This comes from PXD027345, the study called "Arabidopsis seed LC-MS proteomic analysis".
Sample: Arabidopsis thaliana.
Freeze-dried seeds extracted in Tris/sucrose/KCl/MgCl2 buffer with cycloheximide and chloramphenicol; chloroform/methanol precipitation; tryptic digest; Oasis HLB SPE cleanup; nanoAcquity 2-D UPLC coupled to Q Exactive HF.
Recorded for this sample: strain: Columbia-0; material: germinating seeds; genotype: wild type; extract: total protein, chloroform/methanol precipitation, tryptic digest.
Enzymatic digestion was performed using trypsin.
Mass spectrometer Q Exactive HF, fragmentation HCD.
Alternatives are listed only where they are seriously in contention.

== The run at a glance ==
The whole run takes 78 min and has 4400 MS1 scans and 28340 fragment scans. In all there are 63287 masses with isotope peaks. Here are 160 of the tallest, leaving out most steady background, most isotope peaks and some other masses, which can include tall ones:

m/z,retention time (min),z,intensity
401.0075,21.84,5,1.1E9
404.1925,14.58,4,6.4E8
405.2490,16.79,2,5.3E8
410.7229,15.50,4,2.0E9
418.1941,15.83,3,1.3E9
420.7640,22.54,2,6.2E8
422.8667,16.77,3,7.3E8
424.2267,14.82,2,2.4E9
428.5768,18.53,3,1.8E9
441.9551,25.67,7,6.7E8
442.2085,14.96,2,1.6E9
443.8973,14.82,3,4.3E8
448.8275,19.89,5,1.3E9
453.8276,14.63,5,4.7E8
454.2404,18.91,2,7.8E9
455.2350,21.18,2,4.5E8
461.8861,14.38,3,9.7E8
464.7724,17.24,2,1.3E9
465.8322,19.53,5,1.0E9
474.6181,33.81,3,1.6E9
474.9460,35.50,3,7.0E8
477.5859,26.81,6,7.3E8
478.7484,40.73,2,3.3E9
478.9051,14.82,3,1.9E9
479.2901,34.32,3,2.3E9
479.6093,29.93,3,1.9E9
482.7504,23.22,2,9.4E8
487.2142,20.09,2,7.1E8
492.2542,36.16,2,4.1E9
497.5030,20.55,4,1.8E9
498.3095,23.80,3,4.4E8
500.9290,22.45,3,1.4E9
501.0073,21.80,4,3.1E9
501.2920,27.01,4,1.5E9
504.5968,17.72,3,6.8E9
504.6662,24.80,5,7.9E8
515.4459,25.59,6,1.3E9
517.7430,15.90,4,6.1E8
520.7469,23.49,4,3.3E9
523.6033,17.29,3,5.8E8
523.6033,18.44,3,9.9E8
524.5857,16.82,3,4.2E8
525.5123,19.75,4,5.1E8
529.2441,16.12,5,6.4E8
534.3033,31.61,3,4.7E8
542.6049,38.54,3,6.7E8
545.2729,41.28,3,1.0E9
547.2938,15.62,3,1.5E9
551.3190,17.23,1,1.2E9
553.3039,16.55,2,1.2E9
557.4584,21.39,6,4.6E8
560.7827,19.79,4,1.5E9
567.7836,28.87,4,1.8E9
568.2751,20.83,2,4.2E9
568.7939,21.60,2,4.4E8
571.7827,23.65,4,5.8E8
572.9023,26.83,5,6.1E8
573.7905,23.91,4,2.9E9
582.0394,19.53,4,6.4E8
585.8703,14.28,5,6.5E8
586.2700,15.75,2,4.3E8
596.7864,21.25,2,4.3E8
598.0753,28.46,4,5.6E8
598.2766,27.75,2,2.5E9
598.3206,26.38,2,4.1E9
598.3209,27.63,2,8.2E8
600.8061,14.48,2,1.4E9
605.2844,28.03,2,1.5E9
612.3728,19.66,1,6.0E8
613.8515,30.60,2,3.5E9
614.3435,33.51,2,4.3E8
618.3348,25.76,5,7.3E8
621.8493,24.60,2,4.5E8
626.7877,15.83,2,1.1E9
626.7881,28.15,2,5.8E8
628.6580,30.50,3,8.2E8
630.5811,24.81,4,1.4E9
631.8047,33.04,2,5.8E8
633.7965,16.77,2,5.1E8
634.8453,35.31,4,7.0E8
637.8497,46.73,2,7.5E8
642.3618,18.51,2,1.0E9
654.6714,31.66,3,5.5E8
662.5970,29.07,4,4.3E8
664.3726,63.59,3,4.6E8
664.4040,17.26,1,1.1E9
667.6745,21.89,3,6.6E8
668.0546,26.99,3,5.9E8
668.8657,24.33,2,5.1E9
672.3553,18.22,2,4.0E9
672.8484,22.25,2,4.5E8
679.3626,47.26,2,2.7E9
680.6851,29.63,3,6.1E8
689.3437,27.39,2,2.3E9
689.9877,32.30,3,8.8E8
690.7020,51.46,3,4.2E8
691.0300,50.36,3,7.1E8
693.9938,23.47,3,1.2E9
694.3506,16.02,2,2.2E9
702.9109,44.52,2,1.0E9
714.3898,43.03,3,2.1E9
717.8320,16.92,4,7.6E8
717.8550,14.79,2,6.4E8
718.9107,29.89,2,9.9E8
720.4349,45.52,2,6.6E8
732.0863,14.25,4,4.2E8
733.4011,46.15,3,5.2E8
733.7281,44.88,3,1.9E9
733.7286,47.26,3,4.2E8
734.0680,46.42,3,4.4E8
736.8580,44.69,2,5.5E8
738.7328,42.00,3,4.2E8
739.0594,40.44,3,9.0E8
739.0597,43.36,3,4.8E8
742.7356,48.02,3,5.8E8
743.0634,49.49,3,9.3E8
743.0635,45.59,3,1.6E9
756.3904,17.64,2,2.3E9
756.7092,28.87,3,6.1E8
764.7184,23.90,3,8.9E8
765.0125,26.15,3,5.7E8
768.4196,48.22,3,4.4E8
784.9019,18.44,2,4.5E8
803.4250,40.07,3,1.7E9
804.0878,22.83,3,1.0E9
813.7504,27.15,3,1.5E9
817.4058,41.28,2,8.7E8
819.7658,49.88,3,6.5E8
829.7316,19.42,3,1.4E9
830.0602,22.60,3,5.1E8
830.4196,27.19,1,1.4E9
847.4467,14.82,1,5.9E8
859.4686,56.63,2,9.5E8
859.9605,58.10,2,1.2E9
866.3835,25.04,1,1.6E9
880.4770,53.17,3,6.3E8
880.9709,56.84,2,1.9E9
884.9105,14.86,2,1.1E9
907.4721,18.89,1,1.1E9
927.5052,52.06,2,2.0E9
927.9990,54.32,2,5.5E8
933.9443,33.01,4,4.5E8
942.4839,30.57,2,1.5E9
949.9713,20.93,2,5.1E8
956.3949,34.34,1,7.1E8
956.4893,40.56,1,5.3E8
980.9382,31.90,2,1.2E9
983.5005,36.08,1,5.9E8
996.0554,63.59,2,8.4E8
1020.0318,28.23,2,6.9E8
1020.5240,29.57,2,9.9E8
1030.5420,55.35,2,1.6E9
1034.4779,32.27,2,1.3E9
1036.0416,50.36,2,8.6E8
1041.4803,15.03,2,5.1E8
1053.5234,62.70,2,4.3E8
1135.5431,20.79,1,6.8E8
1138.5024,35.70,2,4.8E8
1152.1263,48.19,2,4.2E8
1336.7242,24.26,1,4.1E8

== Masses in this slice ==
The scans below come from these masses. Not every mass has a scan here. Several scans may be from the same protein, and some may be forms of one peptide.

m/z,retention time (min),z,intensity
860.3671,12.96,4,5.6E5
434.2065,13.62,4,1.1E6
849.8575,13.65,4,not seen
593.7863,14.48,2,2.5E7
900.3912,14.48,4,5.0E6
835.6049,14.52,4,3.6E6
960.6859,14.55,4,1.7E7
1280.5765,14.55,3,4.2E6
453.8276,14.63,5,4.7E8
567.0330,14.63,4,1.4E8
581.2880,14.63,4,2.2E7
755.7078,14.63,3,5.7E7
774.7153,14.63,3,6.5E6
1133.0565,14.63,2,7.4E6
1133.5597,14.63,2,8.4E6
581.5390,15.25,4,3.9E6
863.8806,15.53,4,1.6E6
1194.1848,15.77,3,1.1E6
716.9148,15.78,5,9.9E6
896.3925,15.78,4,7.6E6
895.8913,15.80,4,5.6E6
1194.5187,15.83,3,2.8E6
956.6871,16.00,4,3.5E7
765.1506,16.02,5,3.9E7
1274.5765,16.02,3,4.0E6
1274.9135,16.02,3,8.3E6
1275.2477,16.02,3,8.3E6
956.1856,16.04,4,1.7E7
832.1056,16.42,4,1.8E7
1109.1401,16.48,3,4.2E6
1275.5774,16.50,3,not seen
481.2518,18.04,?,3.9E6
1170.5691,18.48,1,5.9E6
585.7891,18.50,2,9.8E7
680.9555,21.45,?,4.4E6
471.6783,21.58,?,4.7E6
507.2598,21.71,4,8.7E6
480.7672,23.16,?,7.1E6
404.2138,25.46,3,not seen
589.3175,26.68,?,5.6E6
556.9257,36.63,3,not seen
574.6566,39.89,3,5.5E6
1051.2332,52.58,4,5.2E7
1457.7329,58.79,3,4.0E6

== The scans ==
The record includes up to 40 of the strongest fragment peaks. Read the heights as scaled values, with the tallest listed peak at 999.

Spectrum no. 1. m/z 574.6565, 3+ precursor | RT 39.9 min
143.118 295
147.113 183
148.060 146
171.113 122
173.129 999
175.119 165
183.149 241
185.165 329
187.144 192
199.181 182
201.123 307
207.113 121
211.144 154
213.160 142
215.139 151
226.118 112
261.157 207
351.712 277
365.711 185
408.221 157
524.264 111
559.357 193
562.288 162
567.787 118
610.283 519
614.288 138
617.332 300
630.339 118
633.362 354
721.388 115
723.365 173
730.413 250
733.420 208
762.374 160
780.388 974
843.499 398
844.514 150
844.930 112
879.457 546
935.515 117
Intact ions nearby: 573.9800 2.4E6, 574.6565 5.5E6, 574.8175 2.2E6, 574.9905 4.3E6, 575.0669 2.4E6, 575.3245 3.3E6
Candidate: VKEYIPIVGISDFNK (confidence 99%)
Annotated peaks:
173.129	int. IS-CO
780.388	y7
879.457	y8
610.283	y5
843.499	b7
633.362	b5
185.165	int. IV-CO
201.123	int. IS
143.118	int. GI-CO
730.413	b6
261.157	y2
365.711	b6 2+
147.113	y1
723.365	y6
762.374	y7-H2O
408.221	y3
211.144	b2-NH3
213.160	int. IV
171.113	int. GI

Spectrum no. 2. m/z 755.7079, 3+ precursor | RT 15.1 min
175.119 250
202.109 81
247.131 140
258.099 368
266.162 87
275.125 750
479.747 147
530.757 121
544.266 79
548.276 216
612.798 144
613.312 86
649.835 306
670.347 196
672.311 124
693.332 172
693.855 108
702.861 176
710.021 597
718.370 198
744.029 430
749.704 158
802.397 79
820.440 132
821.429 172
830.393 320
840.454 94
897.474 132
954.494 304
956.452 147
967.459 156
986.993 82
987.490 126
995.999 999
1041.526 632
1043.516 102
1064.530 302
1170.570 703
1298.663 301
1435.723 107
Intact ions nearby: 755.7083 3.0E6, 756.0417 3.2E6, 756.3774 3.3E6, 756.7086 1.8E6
Candidate: HHGQEQLHKESGGGLGGMLHR (confidence 99%)
Annotated peaks:
995.999	y19 2+
275.125	b2
1170.570	y12
1041.526	y11
710.021	y20 3+
830.393	b7
649.835	y13 2+
954.494	y10
1064.530	y20 2+
1298.663	y13
175.119	y1
548.276	b9 2+
718.370	y14 2+
670.347	y6
749.704	parent-H2O 3+
967.459	b8
612.798	b10 2+
247.131	a2
897.474	y9
987.490	y19-NH3 2+
1435.723	y14
840.454	y8
266.162	int. HK
986.993	y19-H2O 2+
802.397	a7

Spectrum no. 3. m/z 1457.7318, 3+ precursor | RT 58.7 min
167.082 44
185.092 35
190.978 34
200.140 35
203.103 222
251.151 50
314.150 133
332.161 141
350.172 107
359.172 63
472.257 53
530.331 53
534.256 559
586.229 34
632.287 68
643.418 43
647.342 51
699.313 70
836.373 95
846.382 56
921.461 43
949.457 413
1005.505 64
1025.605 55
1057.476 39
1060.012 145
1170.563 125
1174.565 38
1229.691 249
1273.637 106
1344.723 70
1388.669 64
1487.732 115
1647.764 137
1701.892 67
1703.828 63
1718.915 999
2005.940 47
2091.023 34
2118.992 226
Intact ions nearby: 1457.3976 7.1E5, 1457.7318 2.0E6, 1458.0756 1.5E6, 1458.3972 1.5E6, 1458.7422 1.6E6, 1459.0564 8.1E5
Candidate: none found

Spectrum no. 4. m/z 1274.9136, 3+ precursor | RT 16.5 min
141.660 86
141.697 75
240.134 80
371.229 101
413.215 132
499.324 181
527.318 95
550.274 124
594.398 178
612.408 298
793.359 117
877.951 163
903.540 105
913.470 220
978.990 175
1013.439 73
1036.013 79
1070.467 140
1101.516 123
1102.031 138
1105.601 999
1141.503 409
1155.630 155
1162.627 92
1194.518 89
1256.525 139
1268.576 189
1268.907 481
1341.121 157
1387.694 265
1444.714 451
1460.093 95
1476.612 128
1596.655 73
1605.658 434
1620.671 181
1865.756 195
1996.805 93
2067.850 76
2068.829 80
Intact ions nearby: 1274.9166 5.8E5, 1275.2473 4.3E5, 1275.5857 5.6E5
Candidate: IKEKLPGHHDQSGQAQAMGGMGSGYDAGGYGGEHHEK selected as M+1 (confidence 99%)
Annotated peaks:
1268.907	parent-NH3 3+
1605.658	y32 2+
1141.503	y11
612.408	b5
913.470	b17 2+
1865.756	y19
1268.576	parent-H2O 3+
499.324	b4
1620.671	y16
594.398	b5-H2O
978.990	b18 2+
877.951	b16 2+
1341.121	b26 2+
1155.630	b10
1070.467	y10
1256.525	y12
413.215	y3
1476.612	y14
550.274	y4
793.359	y7
903.540	b8
371.229	b3
1460.093	y29 2+
1996.805	y20
1036.013	b20 2+
1596.655	y32-H2O 2+
1013.439	y9

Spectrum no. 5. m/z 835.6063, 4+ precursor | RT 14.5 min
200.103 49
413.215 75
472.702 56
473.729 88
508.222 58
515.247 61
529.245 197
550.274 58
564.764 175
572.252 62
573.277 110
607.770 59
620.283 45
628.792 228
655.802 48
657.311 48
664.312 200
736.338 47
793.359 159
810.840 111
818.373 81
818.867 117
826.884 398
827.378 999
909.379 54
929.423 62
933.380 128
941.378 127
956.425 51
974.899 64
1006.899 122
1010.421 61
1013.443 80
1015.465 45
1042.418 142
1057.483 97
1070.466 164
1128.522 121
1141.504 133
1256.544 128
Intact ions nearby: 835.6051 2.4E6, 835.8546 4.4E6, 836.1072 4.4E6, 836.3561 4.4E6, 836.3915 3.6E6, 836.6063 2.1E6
Candidate: LPGHHDQSGQAQAMGGM(ox)GSGYDAGGYGGEHHEK (confidence 65%) or LPGHHDQSGQAQAM(ox)GGMGSGYDAGGYGGEHHEK (confidence 35%)
These differ only in where the modification sits.
Annotated peaks, taking the likeliest candidate:
628.792	b12 2+
664.312	b13 2+
529.245	b10 2+
564.764	b11 2+
1070.466	y10
793.359	y7
1042.418	y21 2+
1141.504	y11
933.380	y28 3+
941.378	y19 2+
1006.899	y20 2+
1128.522	b11
810.840	y16 2+
1057.483	b10
1013.443	y9
413.215	y3
974.899	y20-CH4SO 2+
929.423	b9
1010.421	y21-CH4SO 2+
550.274	y4
909.379	y19-CH4SO 2+
956.425	y8
200.103	int. QA
655.802	b13-NH3 2+
657.311	b6
736.338	y6
620.283	b12-NH3 2+

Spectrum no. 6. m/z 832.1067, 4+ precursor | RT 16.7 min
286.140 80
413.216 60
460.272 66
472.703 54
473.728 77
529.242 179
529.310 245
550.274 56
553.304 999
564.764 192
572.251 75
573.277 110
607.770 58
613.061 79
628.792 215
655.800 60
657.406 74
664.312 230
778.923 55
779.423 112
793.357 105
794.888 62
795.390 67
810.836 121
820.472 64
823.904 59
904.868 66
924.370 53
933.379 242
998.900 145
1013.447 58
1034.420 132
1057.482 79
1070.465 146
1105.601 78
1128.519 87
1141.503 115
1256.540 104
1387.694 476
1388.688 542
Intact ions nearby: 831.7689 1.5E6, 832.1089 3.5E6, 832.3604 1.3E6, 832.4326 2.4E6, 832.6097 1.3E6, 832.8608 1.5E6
Candidate: LPGHHDQSGQAQAMGGM(ox)GSGYDGGGYGGEHHEK (confidence 55%) or LPGHHDQSGQAQAM(ox)GGMGSGYDGGGYGGEHHEK (confidence 35%)
These differ only in where the modification sits.
Annotated peaks, taking the likeliest candidate:
664.312	b13 2+
628.792	b12 2+
564.764	b11 2+
529.242	b10 2+
1070.465	y10
793.357	y7
1128.519	b11
1057.482	b10
413.216	y3
655.800	b13-NH3 2+
1013.447	y9
550.274	y4

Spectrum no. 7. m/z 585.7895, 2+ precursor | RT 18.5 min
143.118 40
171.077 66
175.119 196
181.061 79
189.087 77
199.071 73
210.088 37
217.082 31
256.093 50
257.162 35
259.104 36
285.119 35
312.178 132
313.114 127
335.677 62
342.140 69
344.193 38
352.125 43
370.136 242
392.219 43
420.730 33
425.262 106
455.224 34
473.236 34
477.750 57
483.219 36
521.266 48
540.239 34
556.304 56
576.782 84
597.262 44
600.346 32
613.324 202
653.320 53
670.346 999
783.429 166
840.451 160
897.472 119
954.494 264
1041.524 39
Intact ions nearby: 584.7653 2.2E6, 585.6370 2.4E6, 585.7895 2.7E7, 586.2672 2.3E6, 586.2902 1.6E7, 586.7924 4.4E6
Compared with scan 2, the neutral mass is about 1094.54 Da lighter. Recurring here: that scan's y1, y6, y8, y9, y10 and y11.
Candidate: ESGGGLGGMLHR (confidence 99%)
Annotated peaks:
670.346	y6
954.494	y10
370.136	b5-H2O
613.324	y5
175.119	y1
783.429	y7
840.451	y8
312.178	y2
313.114	b4-H2O
897.472	y9
425.262	y3
576.782	parent-H2O 2+
189.087	a2
199.071	b2-H2O
335.677	y6 2+
477.750	y10 2+
556.304	y4
653.320	y6-NH3
256.093	b3-H2O
521.266	y11 2+
597.262	b8-H2O
392.219	y7 2+
1041.524	y11
483.219	b6-H2O
259.104	int. SGGG
540.239	b7-H2O
420.730	y8 2+
217.082	b2

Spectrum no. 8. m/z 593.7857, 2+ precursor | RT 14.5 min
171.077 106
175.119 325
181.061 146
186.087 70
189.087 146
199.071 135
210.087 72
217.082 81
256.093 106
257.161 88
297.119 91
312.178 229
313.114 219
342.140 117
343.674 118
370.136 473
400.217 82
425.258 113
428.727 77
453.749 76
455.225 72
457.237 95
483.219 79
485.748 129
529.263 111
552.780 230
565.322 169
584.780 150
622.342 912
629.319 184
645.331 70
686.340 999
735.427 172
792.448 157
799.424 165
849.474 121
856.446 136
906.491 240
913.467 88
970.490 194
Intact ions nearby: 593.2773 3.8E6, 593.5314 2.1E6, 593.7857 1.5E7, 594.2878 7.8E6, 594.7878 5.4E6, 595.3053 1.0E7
Compared with scan 7, the neutral mass is about 15.99 Da heavier. Shared peaks include scan 7's b2, y1, y2 and y3. Moved by the same mass, divided by the ion's charge: that scan's y5 to 629.319, y6 to 686.340, y6 2+ to 343.674, y7 to 799.424, y7 2+ to 400.217.
Candidate: ESGGGLGGM(ox)LHR (confidence 99%)
Annotated peaks:
686.340	y6
622.342	y6-CH4SO
370.136	b5-H2O
175.119	y1
906.491	y10-CH4SO
312.178	y2
313.114	b4-H2O
970.490	y10
629.319	y5
735.427	y7-CH4SO
565.322	y5-CH4SO
799.424	y7
792.448	y8-CH4SO
584.780	parent-H2O 2+
189.087	a2
856.446	y8
199.071	b2-H2O
485.748	y10 2+
849.474	y9-CH4SO
343.674	y6 2+
425.258	y3
529.263	y11 2+
256.093	b3-H2O
457.237	y9 2+
913.467	y9
400.217	y7 2+
217.082	b2
483.219	b6-H2O
428.727	y8 2+
453.749	y10-CH4SO 2+

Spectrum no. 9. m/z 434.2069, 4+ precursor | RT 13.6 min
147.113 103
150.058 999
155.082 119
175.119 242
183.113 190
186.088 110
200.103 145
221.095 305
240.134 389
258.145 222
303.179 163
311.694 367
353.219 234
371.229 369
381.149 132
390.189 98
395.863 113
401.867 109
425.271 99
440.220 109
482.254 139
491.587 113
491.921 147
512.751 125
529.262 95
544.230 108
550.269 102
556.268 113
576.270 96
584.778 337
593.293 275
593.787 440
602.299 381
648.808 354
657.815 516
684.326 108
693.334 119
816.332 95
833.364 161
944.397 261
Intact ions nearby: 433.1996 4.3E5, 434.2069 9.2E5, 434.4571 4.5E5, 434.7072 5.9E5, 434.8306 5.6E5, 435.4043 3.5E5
Candidate: EKLPGHHDQSGQAQAM (confidence 90%)
Annotated peaks:
150.058	y1
657.815	b12 2+
593.787	b11 2+
240.134	b2-H2O
371.229	b3
648.808	b12-H2O 2+
584.778	b11-H2O 2+
221.095	y2
353.219	b3-H2O
258.145	b2
200.103	int. QA
381.149	int. HDQ
512.751	b9-H2O 2+
155.082	int. PG
693.334	b13 2+
556.268	b10-H2O 2+
186.088	int. GQ
684.326	b13-H2O 2+
544.230	int. PGHHD

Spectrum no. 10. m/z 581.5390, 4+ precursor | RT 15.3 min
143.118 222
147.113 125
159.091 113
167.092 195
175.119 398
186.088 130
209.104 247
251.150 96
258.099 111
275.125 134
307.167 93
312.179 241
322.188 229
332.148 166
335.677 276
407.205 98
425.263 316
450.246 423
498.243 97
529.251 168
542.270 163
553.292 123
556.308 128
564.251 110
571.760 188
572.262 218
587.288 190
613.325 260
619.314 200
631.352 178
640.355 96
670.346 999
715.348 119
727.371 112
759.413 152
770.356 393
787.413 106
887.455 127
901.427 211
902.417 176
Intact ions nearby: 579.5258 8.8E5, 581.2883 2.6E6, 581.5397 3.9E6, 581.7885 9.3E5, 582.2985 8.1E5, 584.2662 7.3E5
Candidate: HHGQEQLHK(cm)ESGGGLGGMLHR (confidence 30%) or something unlisted (confidence 70%)
Annotated peaks:
670.346	y6
175.119	y1
425.263	y3
335.677	y6 2+
613.325	y5
312.179	y2
332.148	b3
275.125	b2
556.308	y4
307.167	y5 2+

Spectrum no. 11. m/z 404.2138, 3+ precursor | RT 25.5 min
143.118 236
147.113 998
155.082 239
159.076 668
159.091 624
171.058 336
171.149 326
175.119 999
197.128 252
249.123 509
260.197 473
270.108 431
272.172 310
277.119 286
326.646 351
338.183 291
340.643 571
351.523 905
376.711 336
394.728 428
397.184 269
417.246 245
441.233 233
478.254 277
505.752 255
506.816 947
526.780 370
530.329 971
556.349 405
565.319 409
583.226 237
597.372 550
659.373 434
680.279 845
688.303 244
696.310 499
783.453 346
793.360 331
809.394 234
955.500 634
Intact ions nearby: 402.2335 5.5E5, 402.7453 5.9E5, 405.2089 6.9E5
Candidate: GTPGDWSHIIK (confidence 99%)
Annotated peaks:
147.113	y1
351.523	y9 3+
680.279	int. PGDWSH
159.076	b2
955.500	y8
159.091	Imm-W
597.372	y5
260.197	y2
270.108	int. PGD
526.780	y9 2+
783.453	y6
338.183	int. SHI
478.254	y8 2+
441.233	y7-NH3 2+

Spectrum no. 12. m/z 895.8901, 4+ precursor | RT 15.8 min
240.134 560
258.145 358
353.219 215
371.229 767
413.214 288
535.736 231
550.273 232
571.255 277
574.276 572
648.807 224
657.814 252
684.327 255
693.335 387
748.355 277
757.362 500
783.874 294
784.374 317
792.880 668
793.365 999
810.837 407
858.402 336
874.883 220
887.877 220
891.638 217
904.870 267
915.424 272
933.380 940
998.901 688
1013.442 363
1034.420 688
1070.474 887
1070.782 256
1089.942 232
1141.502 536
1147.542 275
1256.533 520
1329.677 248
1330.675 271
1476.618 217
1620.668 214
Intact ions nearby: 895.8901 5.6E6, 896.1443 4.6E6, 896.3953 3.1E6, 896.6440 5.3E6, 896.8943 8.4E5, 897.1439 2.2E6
Compared with scan 9, this peptide measures about 1846.73 Da heavier. Recurring here: that scan's b2, b3, b12 2+ and b13 2+.
Candidate: EKLPGHHDQSGQAQAMGGMGSGYDAGGYGGEHHEK (confidence 99%)
Annotated peaks:
793.365	y7
933.380	y19 2+
1070.474	y10
371.229	b3
1034.420	y21 2+
998.901	y20 2+
792.880	b15 2+
240.134	b2-H2O
1141.502	y11
1256.533	y12
757.362	b14 2+
810.837	y16 2+
693.335	b13 2+
1013.442	y9
258.145	b2
858.402	b16 2+
784.374	b15-NH3 2+
783.874	b15-H2O 2+
413.214	y3
571.255	y11 2+
748.355	b14-H2O 2+
915.424	b18 2+
904.870	y18 2+
1070.782	y32 3+
684.327	b13-H2O 2+
657.814	b12 2+
550.273	y4
1089.942	y22-NH3 2+
535.736	y10 2+
648.807	b12-H2O 2+
891.638	parent-NH3 4+
1476.618	y14
353.219	b3-H2O
1620.668	y16

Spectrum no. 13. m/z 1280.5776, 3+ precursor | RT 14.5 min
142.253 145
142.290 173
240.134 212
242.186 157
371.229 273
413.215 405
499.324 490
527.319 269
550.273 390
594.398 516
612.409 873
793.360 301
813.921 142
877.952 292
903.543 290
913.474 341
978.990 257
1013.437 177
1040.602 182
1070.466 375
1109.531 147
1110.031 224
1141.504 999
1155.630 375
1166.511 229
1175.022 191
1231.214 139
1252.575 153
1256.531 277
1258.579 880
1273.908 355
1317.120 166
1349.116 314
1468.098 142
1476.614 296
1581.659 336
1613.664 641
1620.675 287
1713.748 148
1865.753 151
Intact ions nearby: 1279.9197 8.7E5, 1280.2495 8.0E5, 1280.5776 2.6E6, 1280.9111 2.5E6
Candidate: IKEKLPGHHDQSGQAQAM(ox)GGM(ox)GSGYDGGGYGGEHHEK (confidence 85%) or something unlisted (confidence 15%)
Annotated peaks:
612.409	b5
594.398	b5-H2O
499.324	b4
413.215	y3
550.273	y4
1070.466	y10
1155.630	b10
913.474	b17 2+
793.360	y7
877.952	b16 2+
903.543	b8
371.229	b3
1040.602	b9
1013.437	y9
242.186	b2
813.921	b15 2+

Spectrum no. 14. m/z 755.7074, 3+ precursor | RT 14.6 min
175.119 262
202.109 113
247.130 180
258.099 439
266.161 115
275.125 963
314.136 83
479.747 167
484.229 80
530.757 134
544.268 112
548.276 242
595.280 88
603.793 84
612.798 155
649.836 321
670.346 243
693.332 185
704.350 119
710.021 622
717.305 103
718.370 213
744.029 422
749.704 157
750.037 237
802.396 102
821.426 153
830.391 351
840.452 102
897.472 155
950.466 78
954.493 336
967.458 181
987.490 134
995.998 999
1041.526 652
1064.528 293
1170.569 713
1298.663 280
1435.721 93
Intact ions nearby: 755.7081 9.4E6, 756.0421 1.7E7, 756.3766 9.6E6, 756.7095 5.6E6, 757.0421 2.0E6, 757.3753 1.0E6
Same precursor as scan 2. Shared peaks include that scan's y12, y13, y13 2+, y14, y14 2+, y19 2+, y20 2+ and y20 3+.
Candidate: HHGQEQLHKESGGGLGGMLHR (confidence 99%)
Annotated peaks:
995.998	y19 2+
275.125	b2
1170.569	y12
1041.526	y11
710.021	y20 3+
830.391	b7
954.493	y10
649.836	y13 2+
1064.528	y20 2+
1298.663	y13
175.119	y1
670.346	y6
548.276	b9 2+
750.037	parent-NH3 3+
718.370	y14 2+
967.458	b8
247.130	a2
749.704	parent-H2O 3+
612.798	b10 2+
897.472	y9
987.490	y19-NH3 2+
266.161	int. HK
717.305	b6
802.396	a7
840.452	y8
1435.721	y14
603.793	b10-H2O 2+
314.136	b3-H2O
484.229	b8 2+

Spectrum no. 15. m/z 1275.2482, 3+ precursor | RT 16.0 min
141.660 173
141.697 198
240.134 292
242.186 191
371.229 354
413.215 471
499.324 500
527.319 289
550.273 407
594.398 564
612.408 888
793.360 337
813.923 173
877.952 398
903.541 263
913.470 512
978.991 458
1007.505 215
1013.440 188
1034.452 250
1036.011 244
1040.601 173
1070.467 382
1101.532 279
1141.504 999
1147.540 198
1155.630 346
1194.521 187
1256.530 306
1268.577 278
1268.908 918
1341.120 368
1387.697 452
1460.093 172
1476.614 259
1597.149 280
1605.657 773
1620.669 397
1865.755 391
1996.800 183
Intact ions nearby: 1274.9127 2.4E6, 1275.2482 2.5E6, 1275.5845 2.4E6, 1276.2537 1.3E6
Relative to scan 13, this peptide measures about 15.99 Da lighter. Shared peaks include scan 13's b15 2+, b16 2+, b17 2+, y3, y4, y7, y9 and y10.
Candidate: IKEKLPGHHDQSGQAQAMGGM(ox)GSGYDGGGYGGEHHEK (confidence 90%)
Annotated peaks:
612.408	b5
594.398	b5-H2O
913.470	b17 2+
499.324	b4
413.215	y3
978.991	b18 2+
550.273	y4
877.952	b16 2+
1070.467	y10
371.229	b3
1155.630	b10
793.360	y7
903.541	b8
1036.011	b20 2+
1007.505	b19 2+
242.186	b2
1013.440	y9
1040.601	b9
813.923	b15 2+

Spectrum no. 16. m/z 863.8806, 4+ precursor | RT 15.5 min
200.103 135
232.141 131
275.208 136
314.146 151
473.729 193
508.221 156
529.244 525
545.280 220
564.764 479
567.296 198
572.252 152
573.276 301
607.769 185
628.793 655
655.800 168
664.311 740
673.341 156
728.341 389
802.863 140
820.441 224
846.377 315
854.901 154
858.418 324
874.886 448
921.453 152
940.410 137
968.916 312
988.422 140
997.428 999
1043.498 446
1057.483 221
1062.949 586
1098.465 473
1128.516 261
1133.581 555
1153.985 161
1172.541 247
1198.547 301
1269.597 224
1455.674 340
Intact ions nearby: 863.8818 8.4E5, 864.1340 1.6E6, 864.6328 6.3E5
Candidate: LPGHHDQSGQAQAMGGMGSGYDAGGYGGEHHEKK selected as M+1 (confidence 90%)
Annotated peaks:
997.428	y20 2+
664.311	b13 2+
628.793	b12 2+
1062.949	y21 2+
529.244	b10 2+
564.764	b11 2+
1098.465	y22 2+
874.886	y17 2+
846.377	y16 2+
968.916	y19 2+
1128.516	b11
1269.597	y12
1057.483	b10
655.800	b13-NH3 2+
1153.985	y23-NH3 2+
921.453	y8
802.863	y15 2+
988.422	y20-H2O 2+
940.410	y18 2+
275.208	y2
200.103	int. QA

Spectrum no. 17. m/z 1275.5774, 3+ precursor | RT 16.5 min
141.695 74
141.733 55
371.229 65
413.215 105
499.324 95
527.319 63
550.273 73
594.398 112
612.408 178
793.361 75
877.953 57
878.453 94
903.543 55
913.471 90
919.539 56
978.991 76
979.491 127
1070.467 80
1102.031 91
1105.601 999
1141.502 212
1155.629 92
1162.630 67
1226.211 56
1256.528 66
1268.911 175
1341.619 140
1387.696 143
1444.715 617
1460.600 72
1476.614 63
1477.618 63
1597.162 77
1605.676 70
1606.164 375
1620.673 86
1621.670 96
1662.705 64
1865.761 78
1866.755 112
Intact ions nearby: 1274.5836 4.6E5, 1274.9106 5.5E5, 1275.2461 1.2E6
Candidate: IKEKLPGHHDQSGQAQ(deam)AMGGMGSGYDAGGYGGEHHEK selected as M+2 (confidence 30%) or IKEKLPGHHDQSGQ(deam)AQAMGGMGSGYDAGGYGGEHHEK selected as M+2 (confidence 30%) or IKEKLPGHHDQ(deam)SGQAQAMGGMGSGYDAGGYGGEHHEK selected as M+2 (confidence 25%) or something unlisted (confidence 15%)
Annotated peaks, taking the likeliest candidate:
1606.164	y32 2+
1141.502	y11
612.408	b5
1268.911	parent-H2O 3+
1341.619	b26 2+
979.491	b18 2+
1866.755	y19 isotope
594.398	b5-H2O
413.215	y3
1621.670	y16 isotope
499.324	b4
878.453	b16 2+
1155.629	b10
1102.031	b21 2+
1620.673	y16
1070.467	y10
1865.761	y19
1597.162	y32-H2O 2+
793.361	y7
550.273	y4
1460.600	y29 2+
1256.528	y12
371.229	b3
1662.705	y33 2+
1477.618	y14 isotope
1476.614	y14
903.543	b8

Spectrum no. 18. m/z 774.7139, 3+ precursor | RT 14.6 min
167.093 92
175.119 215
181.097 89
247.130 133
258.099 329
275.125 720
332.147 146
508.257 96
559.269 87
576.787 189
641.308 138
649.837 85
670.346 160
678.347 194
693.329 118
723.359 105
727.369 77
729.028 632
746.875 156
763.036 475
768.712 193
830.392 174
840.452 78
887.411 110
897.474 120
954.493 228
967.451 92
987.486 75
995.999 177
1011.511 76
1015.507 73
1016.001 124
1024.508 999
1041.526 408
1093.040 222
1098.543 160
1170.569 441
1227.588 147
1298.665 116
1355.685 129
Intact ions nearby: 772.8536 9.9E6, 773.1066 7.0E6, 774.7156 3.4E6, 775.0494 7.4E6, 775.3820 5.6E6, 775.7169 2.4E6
Compared with scan 2, this peptide measures about 57.02 Da heavier. The peaks in common include scan 2's b8, y1, y6, y8, y9, y10, y11 and y12. Shifted by that mass, divided by the ion's charge: that scan's b9 2+ to 576.787, b10 2+ to 641.308, y13 to 1355.685, y13 2+ to 678.347, y14 2+ to 746.875.
Candidate: HHGQEQLHK(cam)ESGGGLGGMLHR (confidence 50%) or HHGQEQLHKESGGGLGGMLH(cam)R (confidence 15%) or something unlisted (confidence 35%)
These differ only in where the modification sits.
Annotated peaks, taking the likeliest candidate:
1024.508	y19 2+
275.125	b2
729.028	y20 3+
1170.569	y12
1041.526	y11
954.493	y10
1093.040	y20 2+
175.119	y1
678.347	y13 2+
768.712	parent-H2O 3+
576.787	b9 2+
995.999	y18 2+
830.392	b7
670.346	y6
746.875	y14 2+
332.147	b3
641.308	b10 2+
247.130	a2
1355.685	y13
1016.001	y19-NH3 2+
897.474	y9
967.451	b8
840.452	y8
987.486	y18-NH3 2+
1015.507	y19-H2O 2+

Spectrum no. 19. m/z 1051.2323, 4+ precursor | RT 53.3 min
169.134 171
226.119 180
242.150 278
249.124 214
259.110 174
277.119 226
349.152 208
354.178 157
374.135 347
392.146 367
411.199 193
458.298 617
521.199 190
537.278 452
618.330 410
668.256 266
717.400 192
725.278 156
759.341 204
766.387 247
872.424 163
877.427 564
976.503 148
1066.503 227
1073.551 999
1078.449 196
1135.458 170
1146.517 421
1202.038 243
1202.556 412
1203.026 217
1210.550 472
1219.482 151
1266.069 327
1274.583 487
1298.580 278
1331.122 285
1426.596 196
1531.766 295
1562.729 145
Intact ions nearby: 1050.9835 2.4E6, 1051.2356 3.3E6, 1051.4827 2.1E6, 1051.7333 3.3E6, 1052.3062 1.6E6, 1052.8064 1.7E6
Candidate: no confident match

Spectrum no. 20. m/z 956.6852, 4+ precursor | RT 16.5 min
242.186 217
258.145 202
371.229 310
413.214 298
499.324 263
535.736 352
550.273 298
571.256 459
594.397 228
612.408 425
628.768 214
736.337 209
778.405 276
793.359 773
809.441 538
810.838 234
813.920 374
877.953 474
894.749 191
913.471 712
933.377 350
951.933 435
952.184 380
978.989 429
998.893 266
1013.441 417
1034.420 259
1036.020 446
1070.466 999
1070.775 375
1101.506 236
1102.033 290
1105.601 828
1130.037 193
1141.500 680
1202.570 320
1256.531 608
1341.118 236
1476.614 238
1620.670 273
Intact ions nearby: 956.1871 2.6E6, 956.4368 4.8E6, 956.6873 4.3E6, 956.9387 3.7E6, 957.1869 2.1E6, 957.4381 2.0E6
Same neutral mass as scan 15, in a different charge state. The peaks in common include scan 15's b17 2+, b18 2+, b20 2+, y3, y4, y7, y9 and y10.
Candidate: IKEKLPGHHDQSGQAQAMGGM(ox)GSGYDGGGYGGEHHEK (confidence 85%) or something unlisted (confidence 15%)
Annotated peaks:
1070.466	y10
793.359	y7
913.471	b17 2+
877.953	b16 2+
1036.020	b20 2+
978.989	b18 2+
612.408	b5
1013.441	y9
952.184	parent-H2O 4+
813.920	b15 2+
535.736	y10 2+
371.229	b3
413.214	y3
550.273	y4
778.405	b14 2+
499.324	b4
594.397	b5-H2O
242.186	b2
736.337	y6
258.145	y2-H2O

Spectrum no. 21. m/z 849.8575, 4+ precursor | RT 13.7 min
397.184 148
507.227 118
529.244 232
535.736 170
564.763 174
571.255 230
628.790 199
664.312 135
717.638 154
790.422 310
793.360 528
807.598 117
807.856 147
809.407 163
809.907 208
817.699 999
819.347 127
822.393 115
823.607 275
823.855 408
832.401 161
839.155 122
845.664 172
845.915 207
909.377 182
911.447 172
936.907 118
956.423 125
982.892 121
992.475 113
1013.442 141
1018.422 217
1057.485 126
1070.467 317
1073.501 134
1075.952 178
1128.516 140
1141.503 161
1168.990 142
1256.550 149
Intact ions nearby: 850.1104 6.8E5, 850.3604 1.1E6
Candidate: not identified

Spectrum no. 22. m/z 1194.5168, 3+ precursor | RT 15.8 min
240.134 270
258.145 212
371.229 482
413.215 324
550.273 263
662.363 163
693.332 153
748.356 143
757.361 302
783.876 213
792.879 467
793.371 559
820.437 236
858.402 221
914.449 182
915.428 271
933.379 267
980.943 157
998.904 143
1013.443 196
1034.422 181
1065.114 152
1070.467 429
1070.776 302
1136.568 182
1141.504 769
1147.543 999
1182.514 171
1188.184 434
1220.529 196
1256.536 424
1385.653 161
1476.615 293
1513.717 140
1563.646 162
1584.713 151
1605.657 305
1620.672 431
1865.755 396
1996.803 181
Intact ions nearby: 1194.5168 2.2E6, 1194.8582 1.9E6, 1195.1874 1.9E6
Candidate: EKLPGHHDQSGQAQAMGGMGSGYDAGGYGGEHHEK selected as M+1 (confidence 99%)
Annotated peaks:
1141.504	y11
371.229	b3
792.879	b15 2+
1188.184	parent-H2O 3+
1620.672	y16
1070.467	y10
1256.536	y12
1865.755	y19
413.215	y3
1605.657	y32 2+
757.361	b14 2+
1070.776	y32 3+
1476.615	y14
915.428	b18 2+
240.134	b2-H2O
933.379	y19 2+
550.273	y4
858.402	b16 2+
783.876	b15-H2O 2+
258.145	b2
1013.443	y9
1220.529	b24 2+
914.449	b8
1034.422	y21 2+
1996.803	y20
662.363	b6
1563.646	y15
1385.653	b13
980.943	b19 2+
693.332	b13 2+
998.904	y20 2+
748.356	b14-H2O 2+
1513.717	b14

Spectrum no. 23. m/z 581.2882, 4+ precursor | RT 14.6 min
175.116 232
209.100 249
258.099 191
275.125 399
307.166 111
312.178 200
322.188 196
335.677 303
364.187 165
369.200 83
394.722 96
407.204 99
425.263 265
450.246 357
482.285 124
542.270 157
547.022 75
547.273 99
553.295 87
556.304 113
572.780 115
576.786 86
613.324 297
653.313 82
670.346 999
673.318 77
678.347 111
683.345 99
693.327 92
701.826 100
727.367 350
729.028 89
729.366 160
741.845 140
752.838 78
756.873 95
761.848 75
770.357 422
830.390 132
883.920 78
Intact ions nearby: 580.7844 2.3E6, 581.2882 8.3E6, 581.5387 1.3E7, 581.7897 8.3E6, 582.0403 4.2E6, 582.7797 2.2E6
Relative to scan 2, this peptide measures about 57.02 Da heavier. The peaks in common include scan 2's b2, b7 and y6. Shifted by that mass, divided by the ion's charge: that scan's b9 2+ to 576.786, y13 2+ to 678.347, y20 3+ to 729.028.
Candidate: HHGQEQLHK(cam)ESGGGLGGMLHR (confidence 55%) or HHGQEQLH(cam)KESGGGLGGMLHR (confidence 10%) or HHGQEQLHKE(cam)SGGGLGGMLHR (confidence 5%) or something unlisted (confidence 30%)
These differ only in where the modification sits.
Annotated peaks, taking the likeliest candidate:
670.346	y6
770.357	b14 2+
275.125	b2
335.677	y6 2+
613.324	y5
425.263	y3
312.178	y2
729.366	y20 3+ isotope
741.845	b13 2+
830.390	b7
556.304	y4
307.166	y5 2+
678.347	y13 2+
547.273	y20 4+ isotope
683.345	y19 3+
729.028	y20 3+
576.786	b9 2+
653.313	y6-NH3
883.920	b17 2+
547.022	y20 4+
761.848	b14-NH3 2+

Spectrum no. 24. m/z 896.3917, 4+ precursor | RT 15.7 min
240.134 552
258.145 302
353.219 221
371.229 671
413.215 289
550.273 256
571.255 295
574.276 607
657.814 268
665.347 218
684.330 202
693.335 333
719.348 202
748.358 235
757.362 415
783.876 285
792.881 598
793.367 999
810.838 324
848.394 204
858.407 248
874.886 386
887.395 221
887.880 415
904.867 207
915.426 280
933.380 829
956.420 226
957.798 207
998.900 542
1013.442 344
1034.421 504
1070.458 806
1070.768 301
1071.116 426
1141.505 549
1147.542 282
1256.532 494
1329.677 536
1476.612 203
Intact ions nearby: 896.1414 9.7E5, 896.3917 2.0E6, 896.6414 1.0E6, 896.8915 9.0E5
Against scan 20, the neutral mass is about 241.17 Da lighter. Shared peaks include scan 20's y3, y4, y7, y9 and y10. Shifted by that mass, divided by the ion's charge: that scan's b4 to 258.145 (b2 here), b5 to 371.229 (b3 here), b14 2+ to 657.814 (b12 2+ here), b15 2+ to 693.335 (b13 2+ here), b16 2+ to 757.362 (b14 2+ here).
Candidate: EKLPGHHDQSGQAQAMGGM(ox)GSGYDGGGYGGEHHEK (confidence 85%) or something unlisted (confidence 15%)
Annotated peaks:
793.367	y7
1070.458	y10
371.229	b3
792.881	b15 2+
240.134	b2-H2O
757.362	b14 2+
1013.442	y9
693.335	b13 2+
258.145	b2
413.215	y3
783.876	b15-H2O 2+
915.426	b18 2+
657.814	b12 2+
550.273	y4
858.407	b16 2+
748.358	b14-H2O 2+
956.420	y8
353.219	b3-H2O
684.330	b13-H2O 2+

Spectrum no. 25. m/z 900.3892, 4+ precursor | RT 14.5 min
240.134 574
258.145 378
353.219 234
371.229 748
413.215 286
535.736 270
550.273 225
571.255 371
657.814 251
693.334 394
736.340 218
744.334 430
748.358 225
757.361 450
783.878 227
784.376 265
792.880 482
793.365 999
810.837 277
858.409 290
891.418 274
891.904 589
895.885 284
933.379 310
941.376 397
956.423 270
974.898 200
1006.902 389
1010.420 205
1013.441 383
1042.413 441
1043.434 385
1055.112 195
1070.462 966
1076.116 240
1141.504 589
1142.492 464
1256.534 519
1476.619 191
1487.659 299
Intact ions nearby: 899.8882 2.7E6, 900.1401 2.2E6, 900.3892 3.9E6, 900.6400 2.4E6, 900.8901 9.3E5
Against scan 24, the neutral mass is about 15.99 Da heavier. Recurring here: that scan's b14 2+, b15 2+, y3, y4, y7, y8, y9 and y10.
Candidate: EKLPGHHDQSGQAQAM(ox)GGM(ox)GSGYDGGGYGGEHHEK (confidence 90%)
Annotated peaks:
793.365	y7
1070.462	y10
371.229	b3
240.134	b2-H2O
792.880	b15 2+
757.361	b14 2+
693.334	b13 2+
1013.441	y9
258.145	b2
413.215	y3
895.885	parent-H2O 4+
535.736	y10 2+
956.423	y8
784.376	b15-H2O 2+ isotope
657.814	b12 2+
353.219	b3-H2O
783.878	b15-H2O 2+
748.358	b14-H2O 2+
550.273	y4
736.340	y6

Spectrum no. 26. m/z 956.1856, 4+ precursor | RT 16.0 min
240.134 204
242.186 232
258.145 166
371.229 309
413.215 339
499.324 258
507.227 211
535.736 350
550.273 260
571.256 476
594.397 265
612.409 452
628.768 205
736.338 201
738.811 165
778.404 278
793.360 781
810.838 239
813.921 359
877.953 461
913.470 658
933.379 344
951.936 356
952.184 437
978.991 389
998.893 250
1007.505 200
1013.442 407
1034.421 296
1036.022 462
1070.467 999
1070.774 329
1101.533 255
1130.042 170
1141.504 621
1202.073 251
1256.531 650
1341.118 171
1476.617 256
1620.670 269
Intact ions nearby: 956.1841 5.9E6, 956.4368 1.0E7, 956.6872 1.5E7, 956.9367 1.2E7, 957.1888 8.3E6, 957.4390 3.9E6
Against scan 12, this peptide measures about 241.18 Da heavier. Recurring here: scan 12's y12, y14, y16, y16 2+, y19 2+, y20 2+, y21 2+ and y32 3+. Moved by the same mass, divided by the ion's charge: scan 12's b2 to 499.324 (b4 here), b3 to 612.409 (b5 here), b12 2+ to 778.404 (b14 2+ here), b13 2+ to 813.921 (b15 2+ here), b14 2+ to 877.953 (b16 2+ here).
Candidate: IKEKLPGHHDQSGQAQAMGGMGSGYDAGGYGGEHHEK (confidence 99%)
Annotated peaks:
1070.467	y10
793.360	y7
913.470	b17 2+
1256.531	y12
1141.504	y11
571.256	y11 2+
877.953	b16 2+
612.409	b5
952.184	parent-NH3 4+ isotope
1013.442	y9
978.991	b18 2+
813.921	b15 2+
951.936	parent-NH3 4+
535.736	y10 2+
933.379	y19 2+
413.215	y3
1070.774	y32 3+
371.229	b3
1034.421	y21 2+
778.404	b14 2+
1620.670	y16
594.397	b5-H2O
550.273	y4
499.324	b4
1476.617	y14
1101.533	b21 2+
1202.073	b24 2+
998.893	y20 2+
810.838	y16 2+
242.186	b2
507.227	y9 2+
628.768	y12 2+
736.338	y6
1007.505	b19 2+
1341.118	b26 2+
1130.042	b22 2+
258.145	y2-H2O
738.811	y14 2+

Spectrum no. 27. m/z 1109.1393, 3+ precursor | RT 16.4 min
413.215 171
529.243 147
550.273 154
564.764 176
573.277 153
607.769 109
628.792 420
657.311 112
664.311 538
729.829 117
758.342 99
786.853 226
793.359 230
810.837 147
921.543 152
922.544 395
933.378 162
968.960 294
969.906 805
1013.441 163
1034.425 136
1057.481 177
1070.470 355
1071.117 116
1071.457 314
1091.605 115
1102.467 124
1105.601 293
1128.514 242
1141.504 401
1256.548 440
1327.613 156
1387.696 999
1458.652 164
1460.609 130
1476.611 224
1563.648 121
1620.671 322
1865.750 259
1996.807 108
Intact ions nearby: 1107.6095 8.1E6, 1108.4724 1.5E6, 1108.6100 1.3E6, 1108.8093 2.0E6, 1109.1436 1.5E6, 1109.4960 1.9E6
Against scan 24, the neutral mass is about 257.14 Da lighter. Shared peaks include that scan's y3, y4, y7, y9 and y10. Shifted by that mass, divided by the ion's charge: that scan's b12 2+ to 529.243 (b10 2+ here), b13 2+ to 564.764 (b11 2+ here), b14 2+ to 628.792 (b12 2+ here), b15 2+ to 664.311 (b13 2+ here), b16 2+ to 729.829 (b14 2+ here).
Candidate: LPGHHDQSGQAQAMGGM(ox)GSGYDGGGYGGEHHEK (confidence 90%)
Annotated peaks:
664.311	b13 2+
628.792	b12 2+
1070.470	y10
1128.514	b11
793.359	y7
786.853	b16 2+
1057.481	b10
564.764	b11 2+
413.215	y3
1458.652	b14
1013.441	y9
1327.613	b13
550.273	y4
529.243	b10 2+
729.829	b14 2+
657.311	b6
758.342	b15 2+

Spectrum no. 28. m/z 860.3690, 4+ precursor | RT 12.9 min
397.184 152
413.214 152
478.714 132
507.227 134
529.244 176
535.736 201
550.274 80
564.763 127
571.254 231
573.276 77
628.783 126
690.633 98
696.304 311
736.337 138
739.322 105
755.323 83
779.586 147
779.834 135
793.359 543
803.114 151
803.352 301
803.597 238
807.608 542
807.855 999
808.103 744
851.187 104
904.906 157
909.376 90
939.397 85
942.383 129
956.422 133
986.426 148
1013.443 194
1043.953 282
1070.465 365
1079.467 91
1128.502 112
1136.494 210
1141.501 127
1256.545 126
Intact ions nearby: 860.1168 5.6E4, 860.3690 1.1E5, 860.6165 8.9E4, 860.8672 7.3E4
Candidate: LPGHHDQSGQAQAMGGMGSGYDGGGYGGEHHEKK selected as M+1 (confidence 30%) or LPGHHDQSGQAQ(deam)AMGGMGSGYDGGGYGGEHHEKK (confidence 5%) or something unlisted (confidence 65%)
The extra dalton could be deamidation or an isotope peak.
Annotated peaks, taking the likeliest candidate:
529.244	b10 2+
564.763	b11 2+
628.783	b12 2+
1128.502	b11

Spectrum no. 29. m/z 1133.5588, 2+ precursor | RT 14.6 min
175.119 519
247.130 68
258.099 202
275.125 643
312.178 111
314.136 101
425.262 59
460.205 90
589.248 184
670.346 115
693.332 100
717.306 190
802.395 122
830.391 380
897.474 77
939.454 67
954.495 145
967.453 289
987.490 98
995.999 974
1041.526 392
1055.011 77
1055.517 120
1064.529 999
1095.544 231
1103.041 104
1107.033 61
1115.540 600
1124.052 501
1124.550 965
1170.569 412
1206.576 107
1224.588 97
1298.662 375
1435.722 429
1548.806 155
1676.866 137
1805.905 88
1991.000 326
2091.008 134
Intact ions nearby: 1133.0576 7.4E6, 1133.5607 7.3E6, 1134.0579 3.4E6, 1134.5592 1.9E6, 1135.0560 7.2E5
Candidate: HHGQEQLHKESGGGLGGMLHR selected as M+1 (confidence 99%)
Annotated peaks:
1064.529	y20 2+
995.999	y19 2+
1124.550	parent-NH3 2+
275.125	b2
175.119	y1
1124.052	parent-H2O 2+
1435.722	y14
1170.569	y12
1041.526	y11
830.391	b7
1298.662	y13
1991.000	y19
967.453	b8
1095.544	b9
717.306	b6
589.248	b5
1548.806	y15
954.495	y10
1676.866	y16
2091.008	b20
802.395	a7
1055.517	y20-H2O 2+
670.346	y6
312.178	y2
1206.576	b10-H2O
314.136	b3-H2O
987.490	y19-NH3 2+
1224.588	b10
460.205	b4
1805.905	y17
897.474	y9
247.130	a2
939.454	a8
425.262	y3

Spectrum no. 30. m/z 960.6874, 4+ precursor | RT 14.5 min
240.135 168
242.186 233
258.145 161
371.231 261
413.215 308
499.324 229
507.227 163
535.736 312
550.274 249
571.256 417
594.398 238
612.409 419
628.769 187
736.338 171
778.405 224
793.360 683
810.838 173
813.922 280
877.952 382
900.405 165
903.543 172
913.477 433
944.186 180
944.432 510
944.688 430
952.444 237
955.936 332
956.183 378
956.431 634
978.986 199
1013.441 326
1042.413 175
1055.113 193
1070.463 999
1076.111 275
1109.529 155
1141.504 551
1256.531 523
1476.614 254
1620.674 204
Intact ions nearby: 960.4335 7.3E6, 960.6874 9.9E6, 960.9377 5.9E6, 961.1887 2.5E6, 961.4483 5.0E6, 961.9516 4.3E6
The same neutral mass as scan 13, at another charge and at about the same time. The peaks in common include scan 13's b15 2+, b16 2+, b17 2+, y3, y4, y7, y9 and y10.
Candidate: IKEKLPGHHDQSGQAQAM(ox)GGM(ox)GSGYDGGGYGGEHHEK (confidence 90%)
Annotated peaks:
1070.463	y10
793.360	y7
956.431	y8
913.477	b17 2+
612.409	b5
877.952	b16 2+
956.183	parent-H2O 4+
1013.441	y9
535.736	y10 2+
413.215	y3
813.922	b15 2+
371.231	b3
550.274	y4
594.398	b5-H2O
242.186	b2
499.324	b4
778.405	b14 2+
903.543	b8
736.338	y6
507.227	y9 2+
258.145	y2-H2O

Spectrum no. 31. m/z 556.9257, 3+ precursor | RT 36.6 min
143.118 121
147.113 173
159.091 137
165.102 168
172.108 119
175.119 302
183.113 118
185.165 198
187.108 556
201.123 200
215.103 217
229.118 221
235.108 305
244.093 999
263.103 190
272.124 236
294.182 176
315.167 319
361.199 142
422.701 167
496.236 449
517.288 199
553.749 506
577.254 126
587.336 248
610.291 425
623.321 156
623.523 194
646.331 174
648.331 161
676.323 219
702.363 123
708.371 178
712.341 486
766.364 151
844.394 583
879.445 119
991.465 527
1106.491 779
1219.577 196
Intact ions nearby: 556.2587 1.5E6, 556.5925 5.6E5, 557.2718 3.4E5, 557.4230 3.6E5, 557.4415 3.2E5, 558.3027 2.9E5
Candidate: none found

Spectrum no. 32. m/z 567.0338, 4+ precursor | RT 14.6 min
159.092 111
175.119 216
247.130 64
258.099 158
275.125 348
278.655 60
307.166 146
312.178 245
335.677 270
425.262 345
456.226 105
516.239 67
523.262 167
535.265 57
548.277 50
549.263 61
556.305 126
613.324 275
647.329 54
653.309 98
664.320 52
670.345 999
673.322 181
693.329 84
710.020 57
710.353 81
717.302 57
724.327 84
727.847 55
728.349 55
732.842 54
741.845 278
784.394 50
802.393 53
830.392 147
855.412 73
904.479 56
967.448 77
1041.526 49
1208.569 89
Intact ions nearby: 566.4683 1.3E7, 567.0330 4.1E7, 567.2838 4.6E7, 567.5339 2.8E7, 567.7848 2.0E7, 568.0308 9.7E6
Same neutral mass as scan 2, in a different charge state. Shared peaks include that scan's b2, b7, b8, b9 2+, y1, y6, y11 and y20 3+.
Candidate: HHGQEQLHKESGGGLGGMLHR (confidence 99%)
Annotated peaks:
670.345	y6
275.125	b2
425.262	y3
741.845	b14 2+
613.324	y5
335.677	y6 2+
312.178	y2
175.119	y1
830.392	b7
307.166	y5 2+
556.305	y4
710.353	y20 3+ isotope
967.448	b8
855.412	b17 2+
247.130	a2
278.655	y4 2+
710.020	y20 3+
717.302	b6
732.842	b14-H2O 2+
802.393	a7
548.277	b9 2+
1041.526	y11

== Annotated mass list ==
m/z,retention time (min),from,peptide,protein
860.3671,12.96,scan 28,LPGHHDQSGQAQAMGGMGSGYDGGGYGGEHHEKK selected as M+1 (only a guess),"a variant or close relative of RAB18, if the peptide is right"
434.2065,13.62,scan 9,EKLPGHHDQSGQAQAM,RAB18
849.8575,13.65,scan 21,no label,-
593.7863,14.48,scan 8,ESGGGLGGM(ox)LHR,RAB18
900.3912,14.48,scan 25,EKLPGHHDQSGQAQAM(ox)GGM(ox)GSGYDGGGYGGEHHEK,a variant or close relative of RAB18
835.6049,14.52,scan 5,LPGHHDQSGQAQAMGGM(ox)GSGYDAGGYGGEHHEK (site uncertain),RAB18
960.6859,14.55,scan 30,IKEKLPGHHDQSGQAQAM(ox)GGM(ox)GSGYDGGGYGGEHHEK,a variant or close relative of RAB18
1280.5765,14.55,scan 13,IKEKLPGHHDQSGQAQAM(ox)GGM(ox)GSGYDGGGYGGEHHEK,a variant or close relative of RAB18
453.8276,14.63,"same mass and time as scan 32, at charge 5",HHGQEQLHKESGGGLGGMLHR,RAB18
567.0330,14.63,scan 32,HHGQEQLHKESGGGLGGMLHR,RAB18
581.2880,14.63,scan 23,HHGQEQLHK(cam)ESGGGLGGMLHR (uncertain),"RAB18, if the peptide is right"
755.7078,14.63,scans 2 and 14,HHGQEQLHKESGGGLGGMLHR,RAB18
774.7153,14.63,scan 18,HHGQEQLHK(cam)ESGGGLGGMLHR (uncertain),"RAB18, if the peptide is right"
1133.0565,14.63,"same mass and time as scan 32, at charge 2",HHGQEQLHKESGGGLGGMLHR,RAB18
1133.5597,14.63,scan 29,HHGQEQLHKESGGGLGGMLHR selected as M+1,RAB18
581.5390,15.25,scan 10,HHGQEQLHK(cm)ESGGGLGGMLHR (only a guess),"RAB18, if the peptide is right"
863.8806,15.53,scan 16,LPGHHDQSGQAQAMGGMGSGYDAGGYGGEHHEKK selected as M+1,RAB18
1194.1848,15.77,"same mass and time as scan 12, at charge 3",EKLPGHHDQSGQAQAMGGMGSGYDAGGYGGEHHEK,RAB18
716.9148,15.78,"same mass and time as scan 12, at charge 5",EKLPGHHDQSGQAQAMGGMGSGYDAGGYGGEHHEK,RAB18
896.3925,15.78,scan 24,EKLPGHHDQSGQAQAMGGM(ox)GSGYDGGGYGGEHHEK,a variant or close relative of RAB18
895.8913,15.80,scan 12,EKLPGHHDQSGQAQAMGGMGSGYDAGGYGGEHHEK,RAB18
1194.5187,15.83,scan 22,EKLPGHHDQSGQAQAMGGMGSGYDAGGYGGEHHEK selected as M+1,RAB18
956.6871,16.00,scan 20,IKEKLPGHHDQSGQAQAMGGM(ox)GSGYDGGGYGGEHHEK,a variant or close relative of RAB18
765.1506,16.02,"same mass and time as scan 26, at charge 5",IKEKLPGHHDQSGQAQAMGGMGSGYDAGGYGGEHHEK,RAB18
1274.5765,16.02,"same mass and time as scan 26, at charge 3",IKEKLPGHHDQSGQAQAMGGMGSGYDAGGYGGEHHEK,RAB18
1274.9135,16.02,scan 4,IKEKLPGHHDQSGQAQAMGGMGSGYDAGGYGGEHHEK selected as M+1,RAB18
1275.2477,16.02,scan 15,IKEKLPGHHDQSGQAQAMGGM(ox)GSGYDGGGYGGEHHEK,a variant or close relative of RAB18
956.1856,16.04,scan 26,IKEKLPGHHDQSGQAQAMGGMGSGYDAGGYGGEHHEK,RAB18
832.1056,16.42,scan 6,LPGHHDQSGQAQAMGGM(ox)GSGYDGGGYGGEHHEK (site uncertain),a variant or close relative of RAB18
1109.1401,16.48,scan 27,LPGHHDQSGQAQAMGGM(ox)GSGYDGGGYGGEHHEK,a variant or close relative of RAB18
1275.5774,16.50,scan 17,IKEKLPGHHDQSGQAQ(deam)AMGGMGSGYDAGGYGGEHHEK selected as M+2 (uncertain),RAB18
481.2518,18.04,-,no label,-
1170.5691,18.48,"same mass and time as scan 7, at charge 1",ESGGGLGGMLHR,RAB18
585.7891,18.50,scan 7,ESGGGLGGMLHR,RAB18
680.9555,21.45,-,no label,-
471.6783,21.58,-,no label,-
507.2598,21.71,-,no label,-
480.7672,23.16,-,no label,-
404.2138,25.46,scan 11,GTPGDWSHIIK,ASP2 (or a close relative)
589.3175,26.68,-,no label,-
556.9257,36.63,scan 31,no label,-
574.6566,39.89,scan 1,VKEYIPIVGISDFNK,ASP2
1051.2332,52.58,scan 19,no label,-
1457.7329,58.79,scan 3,no label,-

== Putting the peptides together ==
- Scans 1 and 11: 2 peptides of Aspartate aminotransferase, cytoplasmic isozyme 1 (ASP2, P46645). These scans cover residues 66-80 and 338-348 of its 405 residues. 1 of the peptides could also come from a close relative.
- Scans 2, 4, 5, 6, 7, 8, 9, 12, 13, 14, 15, 16, 17, 20, 22, 24, 25, 26, 27, 29, 30 and 32: 10 peptides of Dehydrin Rab18 (RAB18, P30185) or of its close relatives. Scans 10, 18, 23 and 28 may belong here too.